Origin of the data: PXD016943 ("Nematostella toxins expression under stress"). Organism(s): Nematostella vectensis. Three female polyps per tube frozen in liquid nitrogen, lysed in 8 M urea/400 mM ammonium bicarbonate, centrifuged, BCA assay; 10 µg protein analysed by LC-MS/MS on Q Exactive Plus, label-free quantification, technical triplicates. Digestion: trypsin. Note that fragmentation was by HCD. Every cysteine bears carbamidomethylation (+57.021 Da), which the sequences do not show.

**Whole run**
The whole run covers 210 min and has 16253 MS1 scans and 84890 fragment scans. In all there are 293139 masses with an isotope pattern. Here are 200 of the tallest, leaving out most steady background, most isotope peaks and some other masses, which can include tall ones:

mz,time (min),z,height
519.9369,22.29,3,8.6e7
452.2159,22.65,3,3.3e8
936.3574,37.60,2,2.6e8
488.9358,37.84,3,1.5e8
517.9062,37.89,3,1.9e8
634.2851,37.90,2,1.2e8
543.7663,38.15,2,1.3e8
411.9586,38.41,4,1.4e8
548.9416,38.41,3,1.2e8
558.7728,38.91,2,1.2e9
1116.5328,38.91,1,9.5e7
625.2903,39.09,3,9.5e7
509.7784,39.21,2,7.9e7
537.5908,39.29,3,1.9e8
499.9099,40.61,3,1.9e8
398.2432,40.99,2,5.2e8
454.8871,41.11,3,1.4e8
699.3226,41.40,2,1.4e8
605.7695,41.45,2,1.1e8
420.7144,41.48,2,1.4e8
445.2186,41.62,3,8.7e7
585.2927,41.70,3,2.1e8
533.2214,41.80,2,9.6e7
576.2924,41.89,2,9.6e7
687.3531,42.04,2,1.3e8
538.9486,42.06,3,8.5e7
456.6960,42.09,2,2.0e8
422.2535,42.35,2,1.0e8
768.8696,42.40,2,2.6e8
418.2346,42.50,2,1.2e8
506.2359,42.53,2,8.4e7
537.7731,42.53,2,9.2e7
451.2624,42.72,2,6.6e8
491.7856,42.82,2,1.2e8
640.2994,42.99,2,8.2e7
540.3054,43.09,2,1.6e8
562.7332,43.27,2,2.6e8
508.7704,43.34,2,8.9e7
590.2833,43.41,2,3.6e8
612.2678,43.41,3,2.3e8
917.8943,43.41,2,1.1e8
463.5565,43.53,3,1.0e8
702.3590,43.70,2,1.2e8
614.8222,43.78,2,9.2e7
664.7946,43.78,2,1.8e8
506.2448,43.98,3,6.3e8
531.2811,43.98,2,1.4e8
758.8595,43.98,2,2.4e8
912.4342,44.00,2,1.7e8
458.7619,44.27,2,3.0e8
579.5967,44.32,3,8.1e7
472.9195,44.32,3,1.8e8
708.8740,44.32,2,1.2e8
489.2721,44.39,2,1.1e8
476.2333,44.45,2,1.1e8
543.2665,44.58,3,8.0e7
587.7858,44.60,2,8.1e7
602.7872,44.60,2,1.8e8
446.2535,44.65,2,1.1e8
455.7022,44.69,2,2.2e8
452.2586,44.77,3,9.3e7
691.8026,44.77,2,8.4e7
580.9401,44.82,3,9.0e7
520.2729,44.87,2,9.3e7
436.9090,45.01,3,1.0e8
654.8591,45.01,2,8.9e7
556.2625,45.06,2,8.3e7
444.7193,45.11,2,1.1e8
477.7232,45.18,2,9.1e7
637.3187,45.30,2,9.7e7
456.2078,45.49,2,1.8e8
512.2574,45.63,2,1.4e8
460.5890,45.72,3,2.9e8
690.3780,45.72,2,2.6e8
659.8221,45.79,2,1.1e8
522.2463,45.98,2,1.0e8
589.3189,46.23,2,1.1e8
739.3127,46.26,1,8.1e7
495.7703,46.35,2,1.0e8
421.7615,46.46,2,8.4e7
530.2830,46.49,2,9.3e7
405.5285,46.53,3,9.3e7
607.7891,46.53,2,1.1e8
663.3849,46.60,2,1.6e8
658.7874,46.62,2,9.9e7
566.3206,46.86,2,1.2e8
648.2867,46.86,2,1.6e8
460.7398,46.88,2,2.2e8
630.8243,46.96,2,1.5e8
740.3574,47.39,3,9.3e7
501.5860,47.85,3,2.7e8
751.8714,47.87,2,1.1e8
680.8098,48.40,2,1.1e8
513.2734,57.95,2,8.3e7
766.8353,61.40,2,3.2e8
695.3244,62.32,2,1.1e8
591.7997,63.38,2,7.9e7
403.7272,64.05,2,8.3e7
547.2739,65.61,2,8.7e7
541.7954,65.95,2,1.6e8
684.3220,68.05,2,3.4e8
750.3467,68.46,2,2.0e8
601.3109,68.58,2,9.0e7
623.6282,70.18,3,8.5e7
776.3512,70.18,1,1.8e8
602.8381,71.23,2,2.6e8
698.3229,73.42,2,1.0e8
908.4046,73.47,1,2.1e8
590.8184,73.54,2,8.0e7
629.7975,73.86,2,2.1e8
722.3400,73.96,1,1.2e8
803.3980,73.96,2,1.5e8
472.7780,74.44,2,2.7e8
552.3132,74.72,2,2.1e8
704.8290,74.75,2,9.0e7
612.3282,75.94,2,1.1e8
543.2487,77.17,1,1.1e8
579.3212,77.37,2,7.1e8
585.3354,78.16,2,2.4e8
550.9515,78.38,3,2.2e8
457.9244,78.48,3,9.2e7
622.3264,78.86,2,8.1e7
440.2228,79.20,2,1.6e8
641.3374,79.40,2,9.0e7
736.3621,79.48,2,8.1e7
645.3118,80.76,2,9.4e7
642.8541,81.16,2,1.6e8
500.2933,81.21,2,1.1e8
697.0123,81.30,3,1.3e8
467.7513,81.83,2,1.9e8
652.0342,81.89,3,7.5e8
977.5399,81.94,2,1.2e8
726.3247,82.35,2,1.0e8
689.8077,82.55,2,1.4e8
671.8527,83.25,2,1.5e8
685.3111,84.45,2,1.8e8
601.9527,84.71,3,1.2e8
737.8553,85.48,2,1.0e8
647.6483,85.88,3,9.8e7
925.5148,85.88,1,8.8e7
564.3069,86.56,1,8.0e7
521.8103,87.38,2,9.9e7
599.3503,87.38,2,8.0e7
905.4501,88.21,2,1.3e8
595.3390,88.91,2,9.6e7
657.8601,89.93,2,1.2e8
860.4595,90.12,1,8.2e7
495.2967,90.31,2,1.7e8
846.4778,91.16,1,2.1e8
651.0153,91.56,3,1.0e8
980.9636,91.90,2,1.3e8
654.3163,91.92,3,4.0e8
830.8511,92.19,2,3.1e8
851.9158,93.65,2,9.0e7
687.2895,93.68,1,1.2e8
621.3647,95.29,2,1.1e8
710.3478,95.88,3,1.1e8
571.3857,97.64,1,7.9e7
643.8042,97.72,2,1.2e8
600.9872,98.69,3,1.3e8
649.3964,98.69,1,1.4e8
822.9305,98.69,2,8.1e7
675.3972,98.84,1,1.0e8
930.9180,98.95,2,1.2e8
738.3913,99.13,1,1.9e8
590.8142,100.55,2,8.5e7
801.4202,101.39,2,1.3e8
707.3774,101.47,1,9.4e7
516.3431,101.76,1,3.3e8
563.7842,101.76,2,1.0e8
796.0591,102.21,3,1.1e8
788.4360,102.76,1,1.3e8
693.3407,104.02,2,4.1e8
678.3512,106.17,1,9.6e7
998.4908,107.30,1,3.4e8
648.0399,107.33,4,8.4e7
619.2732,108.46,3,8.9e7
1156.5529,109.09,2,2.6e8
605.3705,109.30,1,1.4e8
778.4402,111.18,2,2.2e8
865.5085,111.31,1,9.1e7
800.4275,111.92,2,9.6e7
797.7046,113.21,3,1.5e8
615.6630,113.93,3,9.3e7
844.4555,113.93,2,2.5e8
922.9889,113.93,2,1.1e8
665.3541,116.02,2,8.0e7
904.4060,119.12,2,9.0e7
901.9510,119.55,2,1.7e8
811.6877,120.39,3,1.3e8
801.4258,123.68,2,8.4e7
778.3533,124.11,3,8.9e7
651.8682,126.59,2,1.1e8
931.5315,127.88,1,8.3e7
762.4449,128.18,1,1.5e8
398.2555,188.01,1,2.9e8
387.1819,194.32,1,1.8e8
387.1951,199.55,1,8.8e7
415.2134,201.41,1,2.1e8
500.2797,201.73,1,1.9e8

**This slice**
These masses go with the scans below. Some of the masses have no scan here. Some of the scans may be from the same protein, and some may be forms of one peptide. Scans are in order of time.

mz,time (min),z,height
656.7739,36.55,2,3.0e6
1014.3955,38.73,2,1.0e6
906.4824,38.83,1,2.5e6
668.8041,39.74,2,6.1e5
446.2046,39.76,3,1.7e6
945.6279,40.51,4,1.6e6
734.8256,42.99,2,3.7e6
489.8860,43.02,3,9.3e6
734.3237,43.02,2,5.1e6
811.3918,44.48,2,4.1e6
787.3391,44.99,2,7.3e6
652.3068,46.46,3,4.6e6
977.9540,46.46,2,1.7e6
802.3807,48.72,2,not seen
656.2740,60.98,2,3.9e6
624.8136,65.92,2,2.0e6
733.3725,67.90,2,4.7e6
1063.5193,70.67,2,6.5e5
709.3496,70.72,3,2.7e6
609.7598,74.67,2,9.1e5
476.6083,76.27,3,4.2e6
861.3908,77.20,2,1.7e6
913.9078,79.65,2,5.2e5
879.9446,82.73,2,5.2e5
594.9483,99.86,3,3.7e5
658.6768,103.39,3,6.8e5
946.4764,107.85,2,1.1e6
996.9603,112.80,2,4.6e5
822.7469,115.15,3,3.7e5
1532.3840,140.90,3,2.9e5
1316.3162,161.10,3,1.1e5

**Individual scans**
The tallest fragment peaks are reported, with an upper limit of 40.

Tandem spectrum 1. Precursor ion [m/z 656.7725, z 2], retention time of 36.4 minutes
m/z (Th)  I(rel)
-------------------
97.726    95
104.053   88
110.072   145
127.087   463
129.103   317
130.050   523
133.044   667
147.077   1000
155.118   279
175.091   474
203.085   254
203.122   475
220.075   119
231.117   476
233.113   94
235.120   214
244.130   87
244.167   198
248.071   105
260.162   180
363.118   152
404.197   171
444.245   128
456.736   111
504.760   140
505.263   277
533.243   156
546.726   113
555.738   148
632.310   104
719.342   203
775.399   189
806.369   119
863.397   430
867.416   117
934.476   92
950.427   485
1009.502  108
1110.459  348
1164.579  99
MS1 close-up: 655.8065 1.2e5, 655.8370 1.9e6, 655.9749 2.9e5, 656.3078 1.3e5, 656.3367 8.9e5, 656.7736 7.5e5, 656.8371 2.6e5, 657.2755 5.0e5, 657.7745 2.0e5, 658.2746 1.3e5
Peak assignments:
* 244.167 = y2
* 404.197 = y3
* 533.243 = y4
* 632.310 = y5
* 719.342 = y6
* 806.369 = y7
* 863.397 = y8
* 950.427 = y9
* 1110.459 = y10
* 555.738 = y10++
* 203.085 = b2
* 363.118 = b3
* 129.103 = y1-H2O
* 546.726 = y10-H2O++
* 175.091 = a2
* 104.053 = Imm-M
* 133.044 = Imm-C(cam)
Top hit: AMCSGSSVECPK [99%]
Protein: ADAM10 endopeptidase (NEMVEDRAFT_v1g175837, A7SZR7)

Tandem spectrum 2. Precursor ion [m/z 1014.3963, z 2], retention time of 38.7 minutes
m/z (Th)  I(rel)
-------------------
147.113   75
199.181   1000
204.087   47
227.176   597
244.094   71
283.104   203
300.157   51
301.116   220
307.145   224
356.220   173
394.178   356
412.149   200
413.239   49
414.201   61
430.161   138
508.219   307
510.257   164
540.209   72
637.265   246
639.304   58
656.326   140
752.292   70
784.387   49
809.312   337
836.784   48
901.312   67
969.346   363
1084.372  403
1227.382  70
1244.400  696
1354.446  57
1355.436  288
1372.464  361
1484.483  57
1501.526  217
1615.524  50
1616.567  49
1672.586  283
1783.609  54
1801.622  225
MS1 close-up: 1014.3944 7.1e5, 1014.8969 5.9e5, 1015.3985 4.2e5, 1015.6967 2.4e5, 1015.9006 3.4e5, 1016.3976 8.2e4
Peak assignments:
* 147.113 = y1
* 307.145 = y2
* 394.178 = y3
* 508.219 = y4
* 637.265 = y5
* 752.292 = y6
* 809.312 = y7
* 969.346 = y8
* 1084.372 = y9
* 1244.400 = y10
* 1372.464 = y11
* 1501.526 = y12
* 1615.524 = y13
* 1672.586 = y14
* 836.784 = y14++
* 1801.622 = y15
* 901.312 = y15++
* 227.176 = b2
* 356.220 = b3
* 413.239 = b4
* 656.326 = b6
* 784.387 = b7
* 1227.382 = y10-NH3
* 1354.446 = y11-H2O
* 1355.436 = y11-NH3
* 1484.483 = y12-NH3
* 1783.609 = y15-H2O
* 510.257 = b5-NH3
* 639.304 = b6-NH3
* 199.181 = a2
* 244.094 = int. NE
* 283.104 = int. EGN-H2O
* 300.157 = int. IEG
* 301.116 = int. EGN
* 414.201 = int. IEGN
* 430.161 = int. EGNE
Top hit: IIEGNEQCDCGDENSCK [99%]
Protein: ADAM10 endopeptidase (NEMVEDRAFT_v1g175837, A7SZR7)

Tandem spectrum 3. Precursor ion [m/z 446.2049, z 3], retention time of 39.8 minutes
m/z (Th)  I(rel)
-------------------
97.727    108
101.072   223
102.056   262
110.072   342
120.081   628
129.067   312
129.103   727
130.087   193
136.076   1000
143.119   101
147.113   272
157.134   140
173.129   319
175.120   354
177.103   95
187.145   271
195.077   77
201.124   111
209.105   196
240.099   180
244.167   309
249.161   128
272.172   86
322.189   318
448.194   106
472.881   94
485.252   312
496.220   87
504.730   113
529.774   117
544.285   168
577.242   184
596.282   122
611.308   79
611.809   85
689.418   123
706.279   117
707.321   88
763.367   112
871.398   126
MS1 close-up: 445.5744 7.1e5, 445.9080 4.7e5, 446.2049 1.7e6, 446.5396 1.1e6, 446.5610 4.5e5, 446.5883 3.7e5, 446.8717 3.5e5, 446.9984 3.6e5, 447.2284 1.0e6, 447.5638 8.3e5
Peak assignments:
* 175.120 = y1
* 322.189 = y2
* 485.252 = y3
* 871.398 = y6
* 504.730 = y7++
* 596.282 = y4-NH3
* 496.220 = y7-NH3++
* 240.099 = b2-H2O
* 448.194 = b4-H2O
* 577.242 = b5-H2O
* 706.279 = b6-H2O
* 102.056 = a1
* 209.105 = int. AH
* 101.072 = Imm-Q
* 110.072 = Imm-H
* 120.081 = Imm-F
* 136.076 = Imm-Y
Top hit: EQAHEEQYFR [99%]
Protein: ATP synthase F1 subunit epsilon (NEMVEDRAFT_v1g247074, A7SS84)

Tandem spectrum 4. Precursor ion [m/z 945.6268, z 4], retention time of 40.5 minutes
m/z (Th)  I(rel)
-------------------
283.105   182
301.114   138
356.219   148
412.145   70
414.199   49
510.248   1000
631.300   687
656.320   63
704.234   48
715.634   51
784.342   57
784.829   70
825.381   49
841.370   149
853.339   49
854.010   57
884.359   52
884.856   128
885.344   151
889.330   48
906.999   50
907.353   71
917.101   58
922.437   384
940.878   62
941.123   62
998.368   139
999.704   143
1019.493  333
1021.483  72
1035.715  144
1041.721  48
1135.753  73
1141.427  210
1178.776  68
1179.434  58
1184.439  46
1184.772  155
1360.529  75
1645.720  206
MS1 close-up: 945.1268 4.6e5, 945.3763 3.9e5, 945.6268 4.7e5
Peak assignments:
* 631.300 = y5
* 825.381 = y7
* 922.437 = y8
* 1019.493 = y9
* 510.248 = y9++
* 884.856 = y16++
* 1141.427 = y30+++
* 1184.439 = y31+++
* 356.219 = b3
* 656.320 = b6
* 283.105 = int. EGN-H2O
* 301.114 = int. EGN
* 414.199 = int. IEGN
* 1184.772 = y31+++ isotope
Top hit: IIEGNEQCDCGDENSCKAEGGCCN(+0.98)PPGHPQACR at M+2 [40%] / IIEGNEQCDCGDEN(+0.98)SCKAEGGCCNPPGHPQACR at M+2 [25%] / IIEGN(+0.98)EQCDCGDENSCKAEGGCCNPPGHPQACR at M+2 [10%] / IIEGNEQCDCGDENSCKAEGGCCNPPGHPQACR at M+3 [5%] / other [20%]
Protein: ADAM10 endopeptidase (NEMVEDRAFT_v1g175837, A7SZR7)

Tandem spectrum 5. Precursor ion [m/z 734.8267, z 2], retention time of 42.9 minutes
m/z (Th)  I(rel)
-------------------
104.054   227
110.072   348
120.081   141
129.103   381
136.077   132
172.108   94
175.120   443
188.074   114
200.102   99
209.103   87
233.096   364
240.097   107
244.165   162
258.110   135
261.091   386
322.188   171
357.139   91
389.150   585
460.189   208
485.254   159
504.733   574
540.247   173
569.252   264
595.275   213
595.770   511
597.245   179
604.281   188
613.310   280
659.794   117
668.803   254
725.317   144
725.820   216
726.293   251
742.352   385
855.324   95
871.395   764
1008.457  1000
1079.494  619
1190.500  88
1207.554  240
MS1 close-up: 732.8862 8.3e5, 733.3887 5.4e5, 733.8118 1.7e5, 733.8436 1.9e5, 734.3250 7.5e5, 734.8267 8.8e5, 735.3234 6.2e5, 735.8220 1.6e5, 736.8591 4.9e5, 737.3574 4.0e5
Peak assignments:
* 175.120 = y1
* 322.188 = y2
* 485.254 = y3
* 613.310 = y4
* 742.352 = y5
* 871.395 = y6
* 1008.457 = y7
* 504.733 = y7++
* 1079.494 = y8
* 540.247 = y8++
* 1207.554 = y9
* 604.281 = y9++
* 668.803 = y10++
* 261.091 = b2
* 389.150 = b3
* 460.189 = b4
* 597.245 = b5
* 726.293 = b6
* 855.324 = b7
* 595.275 = y9-H2O++
* 595.770 = y9-NH3++
* 659.794 = y10-H2O++
* 233.096 = a2
* 569.252 = a5
* 725.317 = p-H2O++
* 172.108 = int. QA-CO
* 200.102 = int. QA
* 209.103 = int. AH
* 240.097 = int. EQ-H2O
* 258.110 = int. EQ
* 104.054 = Imm-M
* 110.072 = Imm-H
* 120.081 = Imm-F
* 136.077 = Imm-Y
* 725.820 = p-H2O++ isotope
Top hit: MEQAHEEQYFR at M+1 [99%]
Protein: ATP synthase F1 subunit epsilon (NEMVEDRAFT_v1g247074, A7SS84)

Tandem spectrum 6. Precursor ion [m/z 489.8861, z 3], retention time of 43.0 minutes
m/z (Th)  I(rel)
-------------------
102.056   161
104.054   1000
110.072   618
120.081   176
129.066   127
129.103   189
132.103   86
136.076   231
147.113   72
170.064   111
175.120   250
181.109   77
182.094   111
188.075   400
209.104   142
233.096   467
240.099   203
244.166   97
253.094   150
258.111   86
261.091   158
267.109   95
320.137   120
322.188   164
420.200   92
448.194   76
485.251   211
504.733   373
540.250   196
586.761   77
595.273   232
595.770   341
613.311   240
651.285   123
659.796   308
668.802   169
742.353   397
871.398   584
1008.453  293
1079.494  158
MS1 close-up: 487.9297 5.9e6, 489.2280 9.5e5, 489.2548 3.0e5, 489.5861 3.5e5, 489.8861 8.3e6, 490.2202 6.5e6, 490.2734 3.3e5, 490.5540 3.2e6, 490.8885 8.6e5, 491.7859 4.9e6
Relative to scan 3, this peptide measures about 131.04 Da heavier. Recurring here: scan 3's y1, y2, y3, y6 and y7++.
Peak assignments:
* 175.120 = y1
* 322.188 = y2
* 485.251 = y3
* 613.311 = y4
* 742.353 = y5
* 871.398 = y6
* 1008.453 = y7
* 504.733 = y7++
* 1079.494 = y8
* 540.250 = y8++
* 668.802 = y10++
* 261.091 = b2
* 595.273 = y9-H2O++
* 595.770 = y9-NH3++
* 659.796 = y10-H2O++
* 233.096 = a2
* 181.109 = int. AH-CO
* 209.104 = int. AH
* 240.099 = int. EQ-H2O
* 258.111 = int. EQ
* 267.109 = int. HE
* 102.056 = Imm-E
* 104.054 = Imm-M
* 110.072 = Imm-H
* 120.081 = Imm-F
* 136.076 = Imm-Y
Top hit: MEQAHEEQYFR [99%]
Protein: ATP synthase F1 subunit epsilon (NEMVEDRAFT_v1g247074, A7SS84)

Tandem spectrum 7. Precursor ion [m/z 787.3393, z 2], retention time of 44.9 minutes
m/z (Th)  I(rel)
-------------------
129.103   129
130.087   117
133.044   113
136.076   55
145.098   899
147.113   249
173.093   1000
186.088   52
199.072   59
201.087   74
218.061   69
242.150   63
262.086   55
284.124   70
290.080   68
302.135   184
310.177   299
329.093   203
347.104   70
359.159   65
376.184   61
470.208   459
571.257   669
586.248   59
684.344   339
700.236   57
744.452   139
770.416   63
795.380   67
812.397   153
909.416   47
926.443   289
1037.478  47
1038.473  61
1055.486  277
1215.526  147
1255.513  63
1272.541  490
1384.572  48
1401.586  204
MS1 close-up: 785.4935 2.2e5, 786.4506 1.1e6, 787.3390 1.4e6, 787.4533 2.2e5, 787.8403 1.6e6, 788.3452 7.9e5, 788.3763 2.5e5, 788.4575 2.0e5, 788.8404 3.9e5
Peak assignments:
* 147.113 = y1
* 310.177 = y2
* 470.208 = y3
* 571.257 = y4
* 684.344 = y5
* 812.397 = y6
* 926.443 = y7
* 1055.486 = y8
* 1215.526 = y9
* 1272.541 = y10
* 1401.586 = y11
* 173.093 = b2
* 302.135 = b3
* 359.159 = b4
* 129.103 = y1-H2O
* 130.087 = y1-NH3
* 795.380 = y6-NH3
* 909.416 = y7-NH3
* 1037.478 = y8-H2O
* 1255.513 = y10-NH3
* 284.124 = b3-H2O
* 145.098 = a2
* 201.087 = int. AE
* 218.061 = int. GC
* 242.150 = int. QL
* 262.086 = int. TC
* 290.080 = int. CE
* 329.093 = int. EGC-H2O
* 347.104 = int. EGC
* 133.044 = Imm-C(cam)
* 136.076 = Imm-Y
* 1038.473 = y8-H2O isotope
Top hit: TAEGCENQLTCYK [99%]
Protein: Uncharacterized protein (NEMVEDRAFT_v1g240988, A7RVK1)

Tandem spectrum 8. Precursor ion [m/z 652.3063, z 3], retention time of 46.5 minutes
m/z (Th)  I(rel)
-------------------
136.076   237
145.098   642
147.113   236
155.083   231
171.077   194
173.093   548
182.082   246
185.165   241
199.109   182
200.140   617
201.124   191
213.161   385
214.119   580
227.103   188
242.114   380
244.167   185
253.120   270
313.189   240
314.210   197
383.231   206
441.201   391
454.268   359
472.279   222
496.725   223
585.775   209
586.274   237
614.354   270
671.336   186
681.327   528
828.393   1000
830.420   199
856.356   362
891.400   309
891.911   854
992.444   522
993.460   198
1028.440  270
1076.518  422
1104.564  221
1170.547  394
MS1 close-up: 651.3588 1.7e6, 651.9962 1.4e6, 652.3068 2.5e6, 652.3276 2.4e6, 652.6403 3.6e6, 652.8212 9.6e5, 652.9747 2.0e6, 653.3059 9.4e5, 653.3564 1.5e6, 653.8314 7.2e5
Peak assignments:
* 147.113 = y1
* 681.327 = y6
* 828.393 = y7
* 891.911 = y16++
* 173.093 = b2
* 1028.440 = b10
* 155.083 = b2-H2O
* 242.114 = b3-H2O
* 145.098 = a2
Top hit: ATSGDRPNNDVFSSCSLK [90%]
Protein: ADAM10 endopeptidase (NEMVEDRAFT_v1g175837, A7SZR7)

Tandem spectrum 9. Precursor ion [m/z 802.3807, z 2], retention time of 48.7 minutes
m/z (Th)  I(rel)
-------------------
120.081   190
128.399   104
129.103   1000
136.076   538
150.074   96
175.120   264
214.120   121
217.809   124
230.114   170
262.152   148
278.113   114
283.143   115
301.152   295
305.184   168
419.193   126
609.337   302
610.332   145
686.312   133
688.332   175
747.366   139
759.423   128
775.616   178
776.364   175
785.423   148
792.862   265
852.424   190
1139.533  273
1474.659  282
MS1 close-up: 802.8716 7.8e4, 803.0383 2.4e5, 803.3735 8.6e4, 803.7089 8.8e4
Peak assignments:
* 175.120 = y1
* 262.152 = y2
* 609.337 = y5
* 852.424 = y7
* 1139.533 = y10
* 1474.659 = y13
* 301.152 = b3
* 283.143 = b3-H2O
* 120.081 = Imm-F
* 136.076 = Imm-Y
Top hit: KGDYGTEQDFSLSR at M+1 [99%]
Protein: Peptidase S1 domain-containing protein (NEMVEDRAFT_v1g229125, A7S0M2)

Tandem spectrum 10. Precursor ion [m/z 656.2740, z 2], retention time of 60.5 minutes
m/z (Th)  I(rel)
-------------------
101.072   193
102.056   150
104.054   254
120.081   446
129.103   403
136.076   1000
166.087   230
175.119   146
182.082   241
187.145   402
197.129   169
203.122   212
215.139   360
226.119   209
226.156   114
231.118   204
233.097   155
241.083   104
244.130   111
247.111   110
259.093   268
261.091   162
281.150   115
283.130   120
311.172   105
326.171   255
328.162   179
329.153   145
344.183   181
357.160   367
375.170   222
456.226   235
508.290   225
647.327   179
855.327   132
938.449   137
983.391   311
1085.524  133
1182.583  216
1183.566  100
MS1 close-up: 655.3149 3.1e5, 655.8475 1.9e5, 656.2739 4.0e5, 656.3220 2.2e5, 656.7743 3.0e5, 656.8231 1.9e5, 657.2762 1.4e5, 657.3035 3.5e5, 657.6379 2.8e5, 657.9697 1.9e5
Against scan 6, the neutral mass is about 156.10 Da lighter. The peaks in common include that scan's b2. Shifted by that mass: scan 6's y2 to 166.087 (y1 here), y3 to 329.153 (y2 here).
Peak assignments:
* 166.087 = y1
* 329.153 = y2
* 261.091 = b2
* 855.327 = b7
* 983.391 = b8
* 233.097 = a2
* 101.072 = Imm-Q
* 102.056 = Imm-E
* 104.054 = Imm-M
* 120.081 = Imm-F
* 136.076 = Imm-Y
Top hit: MEQAHEEQYF [65%] / other [35%]
Protein: ATP synthase F1 subunit epsilon (NEMVEDRAFT_v1g247074, A7SS84), if the peptide is right

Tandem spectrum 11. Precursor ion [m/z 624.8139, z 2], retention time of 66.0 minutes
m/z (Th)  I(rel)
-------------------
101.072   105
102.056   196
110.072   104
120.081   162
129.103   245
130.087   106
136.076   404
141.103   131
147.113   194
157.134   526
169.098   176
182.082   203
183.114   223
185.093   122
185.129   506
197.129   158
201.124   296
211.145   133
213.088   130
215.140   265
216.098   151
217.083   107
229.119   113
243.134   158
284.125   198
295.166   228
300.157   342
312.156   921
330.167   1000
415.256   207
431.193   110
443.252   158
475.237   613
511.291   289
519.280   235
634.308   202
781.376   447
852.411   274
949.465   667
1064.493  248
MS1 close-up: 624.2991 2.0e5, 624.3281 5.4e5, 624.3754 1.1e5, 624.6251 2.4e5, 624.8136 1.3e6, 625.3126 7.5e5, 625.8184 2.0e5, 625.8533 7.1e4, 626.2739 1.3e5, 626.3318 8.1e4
Peak assignments:
* 147.113 = y1
* 519.280 = y5
* 634.308 = y6
* 781.376 = y7
* 852.411 = y8
* 949.465 = y9
* 475.237 = y9++
* 1064.493 = y10
* 185.129 = b2
* 300.157 = b3
* 129.103 = y1-H2O
* 130.087 = y1-NH3
* 157.134 = a2
* 141.103 = int. PA-CO
* 169.098 = int. PA
* 185.093 = int. DP-CO
* 201.124 = int. VE-CO
* 213.088 = int. DP
* 229.119 = int. VE
* 284.125 = int. ADP
* 431.193 = int. DPAF
* 102.056 = Imm-E
* 120.081 = Imm-F
Top hit: LADPAFDGSVEK [99%]
Protein: Gamma-glutamyltransferase (NEMVEDRAFT_v1g202733, A7RVG4)

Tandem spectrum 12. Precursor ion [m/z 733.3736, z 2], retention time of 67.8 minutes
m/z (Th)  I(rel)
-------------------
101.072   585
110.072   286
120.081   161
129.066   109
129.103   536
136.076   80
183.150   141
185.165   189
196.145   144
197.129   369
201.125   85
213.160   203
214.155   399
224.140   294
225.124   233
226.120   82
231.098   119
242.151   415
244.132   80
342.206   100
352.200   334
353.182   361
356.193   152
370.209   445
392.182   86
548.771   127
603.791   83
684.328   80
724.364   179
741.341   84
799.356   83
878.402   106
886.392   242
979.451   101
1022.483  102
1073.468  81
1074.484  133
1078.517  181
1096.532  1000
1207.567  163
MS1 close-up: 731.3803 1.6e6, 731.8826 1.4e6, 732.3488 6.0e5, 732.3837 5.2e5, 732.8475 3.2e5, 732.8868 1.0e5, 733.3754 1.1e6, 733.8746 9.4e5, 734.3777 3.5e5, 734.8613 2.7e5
Peak assignments:
* 356.193 = y3
* 684.328 = y6
* 799.356 = y7
* 886.392 = y8
* 1096.532 = y10
* 548.771 = y10++
* 242.151 = b2
* 370.209 = b3
* 201.125 = y2-H2O
* 1078.517 = y10-H2O
* 1207.567 = y11-NH3
* 603.791 = y11-H2O++
* 224.140 = b2-H2O
* 225.124 = b2-NH3
* 352.200 = b3-H2O
* 353.182 = b3-NH3
* 101.072 = a1
* 214.155 = a2
* 724.364 = p-H2O++
* 226.120 = int. QP
* 110.072 = Imm-H
Top hit: QLQPLSDQAEHTV [99%]
Protein: a variant or close relative of ADAM10 endopeptidase (NEMVEDRAFT_v1g175837, A7SZR7)

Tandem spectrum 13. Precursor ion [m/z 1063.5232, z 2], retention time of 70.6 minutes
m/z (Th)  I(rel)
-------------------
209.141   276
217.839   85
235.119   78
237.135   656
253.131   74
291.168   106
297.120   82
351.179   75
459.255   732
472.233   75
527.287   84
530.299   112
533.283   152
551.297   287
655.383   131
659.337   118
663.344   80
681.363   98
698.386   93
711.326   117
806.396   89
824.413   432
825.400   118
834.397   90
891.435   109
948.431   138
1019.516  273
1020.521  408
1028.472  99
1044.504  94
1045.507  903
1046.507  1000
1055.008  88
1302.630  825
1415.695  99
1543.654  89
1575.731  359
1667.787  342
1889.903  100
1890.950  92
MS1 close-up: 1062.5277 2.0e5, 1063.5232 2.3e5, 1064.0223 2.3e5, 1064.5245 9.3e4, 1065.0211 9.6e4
Peak assignments:
* 291.168 = y3
* 459.255 = y5
* 530.299 = y6
* 659.337 = y7
* 948.431 = y10
* 1302.630 = y14
* 1415.695 = y15
* 1575.731 = y16
* 1889.903 = y19
* 237.135 = b2
* 351.179 = b3
* 551.297 = b5
* 711.326 = b6
* 824.413 = b7
* 1667.787 = b16
* 834.397 = b16++
* 1044.504 = y11-NH3
* 533.283 = b5-H2O
* 806.396 = b7-H2O
* 209.141 = a2
* 1055.008 = p-NH3++
Top hit: HVNTVCLPSGLSSDEAPAGSK [99%]
Protein: Peptidase S1 domain-containing protein (NEMVEDRAFT_v1g129447, A7SS64)

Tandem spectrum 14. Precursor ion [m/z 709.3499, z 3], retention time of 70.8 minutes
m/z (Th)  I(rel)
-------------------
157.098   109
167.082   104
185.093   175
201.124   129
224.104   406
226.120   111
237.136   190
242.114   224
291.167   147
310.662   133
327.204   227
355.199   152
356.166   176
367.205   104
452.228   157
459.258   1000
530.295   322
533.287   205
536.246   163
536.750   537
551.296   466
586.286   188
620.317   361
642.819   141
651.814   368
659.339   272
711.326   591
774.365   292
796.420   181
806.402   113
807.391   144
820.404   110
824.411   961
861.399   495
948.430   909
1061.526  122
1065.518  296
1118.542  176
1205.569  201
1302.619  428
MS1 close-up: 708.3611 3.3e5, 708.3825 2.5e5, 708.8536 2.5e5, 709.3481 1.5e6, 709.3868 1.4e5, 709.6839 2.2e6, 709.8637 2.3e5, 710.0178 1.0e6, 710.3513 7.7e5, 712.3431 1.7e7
The same neutral mass as scan 13, in a different charge state and at about the same time. Shared peaks include that scan's b6, b7, y3, y5, y6, y7, y10 and y14.
Peak assignments:
* 291.167 = y3
* 459.258 = y5
* 530.295 = y6
* 659.339 = y7
* 774.365 = y8
* 861.399 = y9
* 948.430 = y10
* 1118.542 = y12
* 1205.569 = y13
* 1302.619 = y14
* 651.814 = y14++
* 237.136 = b2
* 452.228 = b4
* 551.296 = b5
* 711.326 = b6
* 356.166 = b6++
* 824.411 = b7
* 1065.518 = b10
* 533.287 = b5-H2O
* 806.402 = b7-H2O
* 807.391 = b7-NH3
* 796.420 = a7
* 157.098 = int. PS-CO
* 167.082 = int. PS-H2O
* 185.093 = int. PS
* 201.124 = int. TV
* 224.104 = int. PSG-H2O
* 226.120 = int. PAG
* 242.114 = int. PSG
* 355.199 = int. LPSG
Top hit: HVNTVCLPSGLSSDEAPAGSK [99%]
Protein: Peptidase S1 domain-containing protein (NEMVEDRAFT_v1g129447, A7SS64)

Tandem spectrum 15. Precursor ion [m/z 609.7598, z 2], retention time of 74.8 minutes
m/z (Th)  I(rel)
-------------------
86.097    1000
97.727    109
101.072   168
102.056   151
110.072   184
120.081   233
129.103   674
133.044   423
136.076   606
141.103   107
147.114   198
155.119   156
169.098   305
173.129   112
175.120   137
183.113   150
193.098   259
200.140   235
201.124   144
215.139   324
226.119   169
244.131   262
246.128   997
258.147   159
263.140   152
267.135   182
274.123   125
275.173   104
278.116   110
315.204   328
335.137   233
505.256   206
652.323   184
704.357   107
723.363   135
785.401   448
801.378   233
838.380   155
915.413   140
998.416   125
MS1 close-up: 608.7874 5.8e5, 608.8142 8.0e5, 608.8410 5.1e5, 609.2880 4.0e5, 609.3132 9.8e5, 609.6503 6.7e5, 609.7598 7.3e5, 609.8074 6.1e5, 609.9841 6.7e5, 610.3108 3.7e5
Peak assignments:
* 175.120 = y1
* 505.256 = y4
* 652.323 = y5
* 723.363 = y6
* 838.380 = y7
* 998.416 = y8
* 193.098 = a2
* 120.081 = Imm-F
* 133.044 = Imm-C(cam)
* 136.076 = Imm-Y
Top hit: GYCDAFAVCR [95%]
Protein: ADAM10 endopeptidase (NEMVEDRAFT_v1g175837, A7SZR7)

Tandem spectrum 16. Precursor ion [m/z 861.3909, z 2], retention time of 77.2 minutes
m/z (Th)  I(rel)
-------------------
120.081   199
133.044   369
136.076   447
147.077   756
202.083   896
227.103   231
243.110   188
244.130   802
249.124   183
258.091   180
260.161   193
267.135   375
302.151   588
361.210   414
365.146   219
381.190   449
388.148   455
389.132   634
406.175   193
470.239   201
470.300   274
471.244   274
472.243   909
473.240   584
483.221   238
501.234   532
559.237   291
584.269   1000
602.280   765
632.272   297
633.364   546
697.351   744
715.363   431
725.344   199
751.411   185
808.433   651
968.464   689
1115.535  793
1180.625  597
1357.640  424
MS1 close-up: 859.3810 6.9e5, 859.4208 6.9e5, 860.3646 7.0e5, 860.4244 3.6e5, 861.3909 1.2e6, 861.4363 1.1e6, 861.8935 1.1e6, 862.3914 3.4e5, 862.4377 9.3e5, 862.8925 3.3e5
Peak assignments:
* 147.077 = y1
* 244.130 = y2
* 381.190 = y3
* 751.411 = y7
* 808.433 = y8
* 968.464 = y9
* 1115.535 = y10
* 1357.640 = y13
* 202.083 = b2
* 365.146 = b3
* 227.103 = y2-NH3
* 243.110 = int. GGQ
* 406.175 = int. YGGQ
* 120.081 = Imm-F
* 133.044 = Imm-C(cam)
* 136.076 = Imm-Y
Top hit: SNYGGQFCGGTLVHPQ [99%]
Protein: Peptidase S1 domain-containing protein (NEMVEDRAFT_v1g229125, A7S0M2)

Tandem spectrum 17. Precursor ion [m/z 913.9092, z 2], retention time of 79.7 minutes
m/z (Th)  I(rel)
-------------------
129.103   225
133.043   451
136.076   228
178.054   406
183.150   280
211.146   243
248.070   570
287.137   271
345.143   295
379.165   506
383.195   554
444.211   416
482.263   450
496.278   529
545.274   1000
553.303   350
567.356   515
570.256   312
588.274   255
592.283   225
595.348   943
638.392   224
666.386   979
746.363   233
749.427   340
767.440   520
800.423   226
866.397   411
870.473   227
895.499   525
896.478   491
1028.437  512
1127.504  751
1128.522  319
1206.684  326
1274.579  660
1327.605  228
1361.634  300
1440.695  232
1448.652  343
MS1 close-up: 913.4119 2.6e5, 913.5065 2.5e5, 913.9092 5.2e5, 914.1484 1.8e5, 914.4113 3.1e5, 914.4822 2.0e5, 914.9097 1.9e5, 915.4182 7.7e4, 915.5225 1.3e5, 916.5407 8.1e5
Peak assignments:
* 379.165 = y3
* 588.274 = b6
* 1028.437 = b10
* 1127.504 = b11
* 1274.579 = b12
* 1361.634 = b13
* 1448.652 = b14
* 570.256 = b6-H2O
* 133.043 = Imm-C(cam)
Top hit: ATSGDRPNNDVFSSCSL [80%] / other [20%]
Protein: ADAM10 endopeptidase (NEMVEDRAFT_v1g175837, A7SZR7), if the peptide is right

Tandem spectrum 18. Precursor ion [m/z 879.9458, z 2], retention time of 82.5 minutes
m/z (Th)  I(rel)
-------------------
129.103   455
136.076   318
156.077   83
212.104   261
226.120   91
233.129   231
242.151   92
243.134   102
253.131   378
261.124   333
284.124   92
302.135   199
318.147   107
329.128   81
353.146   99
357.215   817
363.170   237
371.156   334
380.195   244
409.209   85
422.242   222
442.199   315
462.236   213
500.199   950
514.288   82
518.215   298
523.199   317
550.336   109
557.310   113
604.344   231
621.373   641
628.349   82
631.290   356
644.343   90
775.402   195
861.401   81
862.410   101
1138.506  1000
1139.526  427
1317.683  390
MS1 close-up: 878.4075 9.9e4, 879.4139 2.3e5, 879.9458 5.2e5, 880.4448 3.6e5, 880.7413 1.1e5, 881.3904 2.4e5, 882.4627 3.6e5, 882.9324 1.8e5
Peak assignments:
* 442.199 = y3
* 1138.506 = y11
* 621.373 = b6
* 1317.683 = b14
* 604.344 = b6-NH3
* 212.104 = int. GGP
* 284.124 = int. VDS-H2O
* 302.135 = int. VDS
* 318.147 = int. GPY
* 409.209 = int. PPVD
* 422.242 = int. PNPI
* 136.076 = Imm-Y
Top hit: AKPNPIPPVDSSGGPYY [60%] / other [40%]
Protein: Gamma-glutamyltransferase (NEMVEDRAFT_v1g202733, A7RVG4), if the peptide is right

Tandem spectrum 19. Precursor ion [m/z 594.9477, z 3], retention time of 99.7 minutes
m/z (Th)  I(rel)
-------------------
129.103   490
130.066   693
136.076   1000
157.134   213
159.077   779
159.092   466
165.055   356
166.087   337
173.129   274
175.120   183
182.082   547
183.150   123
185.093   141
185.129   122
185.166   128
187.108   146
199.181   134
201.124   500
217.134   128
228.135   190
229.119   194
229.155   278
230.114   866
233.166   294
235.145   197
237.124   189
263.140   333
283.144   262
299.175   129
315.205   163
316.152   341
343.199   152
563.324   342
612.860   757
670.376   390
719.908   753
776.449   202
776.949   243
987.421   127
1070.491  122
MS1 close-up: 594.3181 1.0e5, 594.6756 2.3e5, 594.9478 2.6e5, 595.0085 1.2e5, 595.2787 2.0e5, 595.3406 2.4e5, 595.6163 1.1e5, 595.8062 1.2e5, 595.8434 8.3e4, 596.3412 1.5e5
Peak assignments:
* 175.120 = y1
* 987.421 = y9
* 283.144 = a2
* 136.076 = Imm-Y
* 159.092 = Imm-W
Top hit: FYLDGVVSWGHGCAGR at M+2 [35%] / other [65%]
Protein: Peptidase S1 domain-containing protein (NEMVEDRAFT_v1g229125, A7S0M2), if the peptide is right

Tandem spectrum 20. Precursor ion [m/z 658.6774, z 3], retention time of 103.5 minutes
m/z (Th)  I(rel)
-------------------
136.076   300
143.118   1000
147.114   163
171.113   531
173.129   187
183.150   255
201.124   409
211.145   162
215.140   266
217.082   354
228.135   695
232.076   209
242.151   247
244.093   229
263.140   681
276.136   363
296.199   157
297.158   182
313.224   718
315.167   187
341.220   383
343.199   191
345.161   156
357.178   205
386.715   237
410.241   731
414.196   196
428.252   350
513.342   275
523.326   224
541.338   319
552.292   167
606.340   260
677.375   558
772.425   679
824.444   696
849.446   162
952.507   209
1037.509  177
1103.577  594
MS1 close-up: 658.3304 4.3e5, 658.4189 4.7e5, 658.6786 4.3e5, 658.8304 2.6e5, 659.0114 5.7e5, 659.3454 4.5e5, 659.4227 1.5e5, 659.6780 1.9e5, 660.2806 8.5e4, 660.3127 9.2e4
Peak assignments:
* 147.114 = y1
* 772.425 = y7
* 386.715 = y7++
* 1103.577 = y10
* 552.292 = y10++
* 171.113 = b2
* 228.135 = b3
* 341.220 = b4
* 1037.509 = b11-H2O
* 143.118 = a2
* 313.224 = a4
* 242.151 = int. GLA
* 345.161 = int. LAC
Top hit: AVGLACLADPSFPIDDGKK [90%]
Protein: Peptidase S1 domain-containing protein (NEMVEDRAFT_v1g229125, A7S0M2)

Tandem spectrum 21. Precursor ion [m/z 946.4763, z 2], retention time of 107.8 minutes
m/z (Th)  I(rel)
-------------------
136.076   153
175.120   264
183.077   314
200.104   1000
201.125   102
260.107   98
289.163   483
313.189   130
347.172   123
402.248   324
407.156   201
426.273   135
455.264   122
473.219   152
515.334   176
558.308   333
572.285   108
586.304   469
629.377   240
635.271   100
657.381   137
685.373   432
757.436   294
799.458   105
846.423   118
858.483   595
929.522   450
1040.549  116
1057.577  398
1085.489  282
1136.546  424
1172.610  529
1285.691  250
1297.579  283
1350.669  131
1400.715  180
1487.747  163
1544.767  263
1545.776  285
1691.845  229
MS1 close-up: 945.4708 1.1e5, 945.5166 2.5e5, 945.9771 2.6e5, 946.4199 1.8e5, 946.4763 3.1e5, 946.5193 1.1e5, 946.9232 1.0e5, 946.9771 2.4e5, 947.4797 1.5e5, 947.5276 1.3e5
Peak assignments:
* 175.120 = y1
* 1136.546 = y9
* 1350.669 = y11
* 200.104 = b2
* 183.077 = b2-NH3
* 136.076 = Imm-Y
Top hit: AQNDITLPYLAECEVR [90%]
Protein: Prolyl endopeptidase (NEMVEDRAFT_v1g248537, A7T1N8)

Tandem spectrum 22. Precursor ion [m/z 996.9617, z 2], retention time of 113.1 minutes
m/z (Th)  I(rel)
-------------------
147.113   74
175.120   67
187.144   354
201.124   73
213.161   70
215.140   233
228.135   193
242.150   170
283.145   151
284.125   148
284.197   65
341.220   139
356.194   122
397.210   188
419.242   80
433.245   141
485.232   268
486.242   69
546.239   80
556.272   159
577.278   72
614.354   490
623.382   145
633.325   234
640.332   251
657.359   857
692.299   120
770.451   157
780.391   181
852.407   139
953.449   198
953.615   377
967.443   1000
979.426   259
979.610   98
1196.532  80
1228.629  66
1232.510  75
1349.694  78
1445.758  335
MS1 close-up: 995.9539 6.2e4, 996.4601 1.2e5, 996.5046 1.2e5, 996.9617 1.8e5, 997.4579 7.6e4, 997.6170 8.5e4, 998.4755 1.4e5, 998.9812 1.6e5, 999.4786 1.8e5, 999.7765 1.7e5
Peak assignments: none
Top hit: no confident match

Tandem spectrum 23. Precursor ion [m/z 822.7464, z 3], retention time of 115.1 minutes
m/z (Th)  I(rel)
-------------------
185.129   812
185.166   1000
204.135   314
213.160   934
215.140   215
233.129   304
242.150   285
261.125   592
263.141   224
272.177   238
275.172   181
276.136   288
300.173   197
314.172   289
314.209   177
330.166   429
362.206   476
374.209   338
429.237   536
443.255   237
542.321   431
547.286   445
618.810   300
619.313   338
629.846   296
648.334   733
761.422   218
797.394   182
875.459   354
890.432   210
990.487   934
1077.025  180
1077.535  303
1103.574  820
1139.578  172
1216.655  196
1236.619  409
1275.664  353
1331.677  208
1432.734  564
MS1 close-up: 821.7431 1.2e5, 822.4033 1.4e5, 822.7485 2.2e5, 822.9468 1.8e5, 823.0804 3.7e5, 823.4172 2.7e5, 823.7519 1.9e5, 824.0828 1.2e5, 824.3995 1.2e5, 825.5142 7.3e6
Peak assignments:
* 1139.578 = y10
* 1236.619 = y11
* 618.810 = y11++
* 797.394 = y14++
* 890.432 = y15++
* 1077.025 = y18++
* 185.129 = b2
* 314.172 = b3
* 619.313 = y11++ isotope
* 1077.535 = y18++ isotope
Top hit: IAEPYIWLEDPDSDETKAFVK [90%]
Protein: Prolyl endopeptidase (NEMVEDRAFT_v1g248537, A7T1N8)

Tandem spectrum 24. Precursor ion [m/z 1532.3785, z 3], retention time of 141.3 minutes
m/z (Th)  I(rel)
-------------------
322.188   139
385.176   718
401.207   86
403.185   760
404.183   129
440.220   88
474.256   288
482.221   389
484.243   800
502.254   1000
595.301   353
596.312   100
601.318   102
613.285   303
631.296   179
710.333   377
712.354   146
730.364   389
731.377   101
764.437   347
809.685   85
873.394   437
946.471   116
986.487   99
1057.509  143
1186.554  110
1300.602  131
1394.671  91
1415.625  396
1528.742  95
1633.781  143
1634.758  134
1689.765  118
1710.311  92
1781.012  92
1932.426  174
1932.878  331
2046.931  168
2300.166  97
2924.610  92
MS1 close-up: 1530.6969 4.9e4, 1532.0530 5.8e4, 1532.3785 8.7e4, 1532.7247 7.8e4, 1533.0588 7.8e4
Peak assignments: none
Top hit: no confident match

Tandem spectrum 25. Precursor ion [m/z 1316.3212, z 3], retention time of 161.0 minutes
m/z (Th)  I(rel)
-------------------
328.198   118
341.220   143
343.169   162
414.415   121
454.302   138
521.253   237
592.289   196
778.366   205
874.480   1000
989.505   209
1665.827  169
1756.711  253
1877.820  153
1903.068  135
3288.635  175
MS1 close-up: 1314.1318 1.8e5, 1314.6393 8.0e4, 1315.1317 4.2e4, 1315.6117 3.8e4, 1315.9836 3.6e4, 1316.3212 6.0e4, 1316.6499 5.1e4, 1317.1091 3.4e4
Peak assignments:
* 521.253 = y4
* 592.289 = y5
* 778.366 = y6
* 341.220 = b3
* 454.302 = b4
Top hit: LINIDLEKPEMENWQTLVDQDSVDVLEWASCVR at M+2 [55%] / other [45%]
Protein: Prolyl endopeptidase (NEMVEDRAFT_v1g248537, A7T1N8), if the peptide is right

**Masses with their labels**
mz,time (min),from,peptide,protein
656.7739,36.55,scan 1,AMCSGSSVECPK,ADAM10 endopeptidase (A7SZR7)
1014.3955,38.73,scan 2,IIEGNEQCDCGDENSCK,ADAM10 endopeptidase (A7SZR7)
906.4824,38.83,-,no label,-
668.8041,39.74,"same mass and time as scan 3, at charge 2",EQAHEEQYFR,ATP synthase F1 subunit epsilon (A7SS84)
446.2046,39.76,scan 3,EQAHEEQYFR,ATP synthase F1 subunit epsilon (A7SS84)
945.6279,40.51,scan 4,IIEGNEQCDCGDENSCKAEGGCCN(+0.98)PPGHPQACR at M+2 (uncertain),ADAM10 endopeptidase (A7SZR7)
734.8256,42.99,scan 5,MEQAHEEQYFR at M+1,ATP synthase F1 subunit epsilon (A7SS84)
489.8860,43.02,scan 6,MEQAHEEQYFR,ATP synthase F1 subunit epsilon (A7SS84)
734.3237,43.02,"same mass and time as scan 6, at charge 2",MEQAHEEQYFR,ATP synthase F1 subunit epsilon (A7SS84)
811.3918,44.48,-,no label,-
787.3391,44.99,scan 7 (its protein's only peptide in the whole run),TAEGCENQLTCYK,Uncharacterized protein (A7RVK1) (rests on one peptide)
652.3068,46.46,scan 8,ATSGDRPNNDVFSSCSLK,ADAM10 endopeptidase (A7SZR7)
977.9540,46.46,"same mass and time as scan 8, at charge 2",ATSGDRPNNDVFSSCSLK,ADAM10 endopeptidase (A7SZR7)
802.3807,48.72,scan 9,KGDYGTEQDFSLSR at M+1,Peptidase S1 domain-containing protein (A7S0M2)
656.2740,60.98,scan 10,MEQAHEEQYF (uncertain),"ATP synthase F1 subunit epsilon (A7SS84), if the peptide is right"
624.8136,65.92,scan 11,LADPAFDGSVEK,Gamma-glutamyltransferase (A7RVG4)
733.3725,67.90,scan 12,QLQPLSDQAEHTV,a variant or close relative of ADAM10 endopeptidase (A7SZR7)
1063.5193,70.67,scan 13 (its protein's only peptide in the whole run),HVNTVCLPSGLSSDEAPAGSK,Peptidase S1 domain-containing protein (A7SS64) (rests on one peptide)
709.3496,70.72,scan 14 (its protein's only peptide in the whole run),HVNTVCLPSGLSSDEAPAGSK,Peptidase S1 domain-containing protein (A7SS64) (rests on one peptide)
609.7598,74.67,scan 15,GYCDAFAVCR,ADAM10 endopeptidase (A7SZR7)
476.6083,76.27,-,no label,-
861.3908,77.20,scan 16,SNYGGQFCGGTLVHPQ,Peptidase S1 domain-containing protein (A7S0M2)
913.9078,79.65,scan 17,ATSGDRPNNDVFSSCSL (uncertain),"ADAM10 endopeptidase (A7SZR7), if the peptide is right"
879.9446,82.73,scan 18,AKPNPIPPVDSSGGPYY (uncertain),"Gamma-glutamyltransferase (A7RVG4), if the peptide is right"
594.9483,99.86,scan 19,FYLDGVVSWGHGCAGR at M+2 (only a guess),"Peptidase S1 domain-containing protein (A7S0M2), if the peptide is right"
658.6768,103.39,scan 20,AVGLACLADPSFPIDDGKK,Peptidase S1 domain-containing protein (A7S0M2)
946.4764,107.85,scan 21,AQNDITLPYLAECEVR,Prolyl endopeptidase (A7T1N8)
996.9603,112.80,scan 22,no label,-
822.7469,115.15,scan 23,IAEPYIWLEDPDSDETKAFVK,Prolyl endopeptidase (A7T1N8)
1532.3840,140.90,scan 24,no label,-
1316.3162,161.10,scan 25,LINIDLEKPEMENWQTLVDQDSVDVLEWASCVR at M+2 (uncertain),"Prolyl endopeptidase (A7T1N8), if the peptide is right"

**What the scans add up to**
- Scans 1, 2, 4, 8, 12 and 15: 6 peptides of ADAM10 endopeptidase (NEMVEDRAFT_v1g175837, A7SZR7) or of its close relatives. Scan 17 may belong here too.
- Scans 3, 5 and 6: 2 peptides of ATP synthase F1 subunit epsilon (NEMVEDRAFT_v1g247074, A7SS84). These scans cover residues 58-68 of its 121 residues. Scan 10 may belong here too.
- Scans 9, 16 and 20: 3 peptides of Peptidase S1 domain-containing protein (NEMVEDRAFT_v1g229125, A7S0M2). These scans cover residues 4-19, 46-59 and 90-108 of its 218 residues. Scan 19 may belong here too.
- Scans 21 and 23: 2 peptides of Prolyl endopeptidase (NEMVEDRAFT_v1g248537, A7T1N8). These scans cover residues 27-63 of its 670 residues. Scan 25 may belong here too.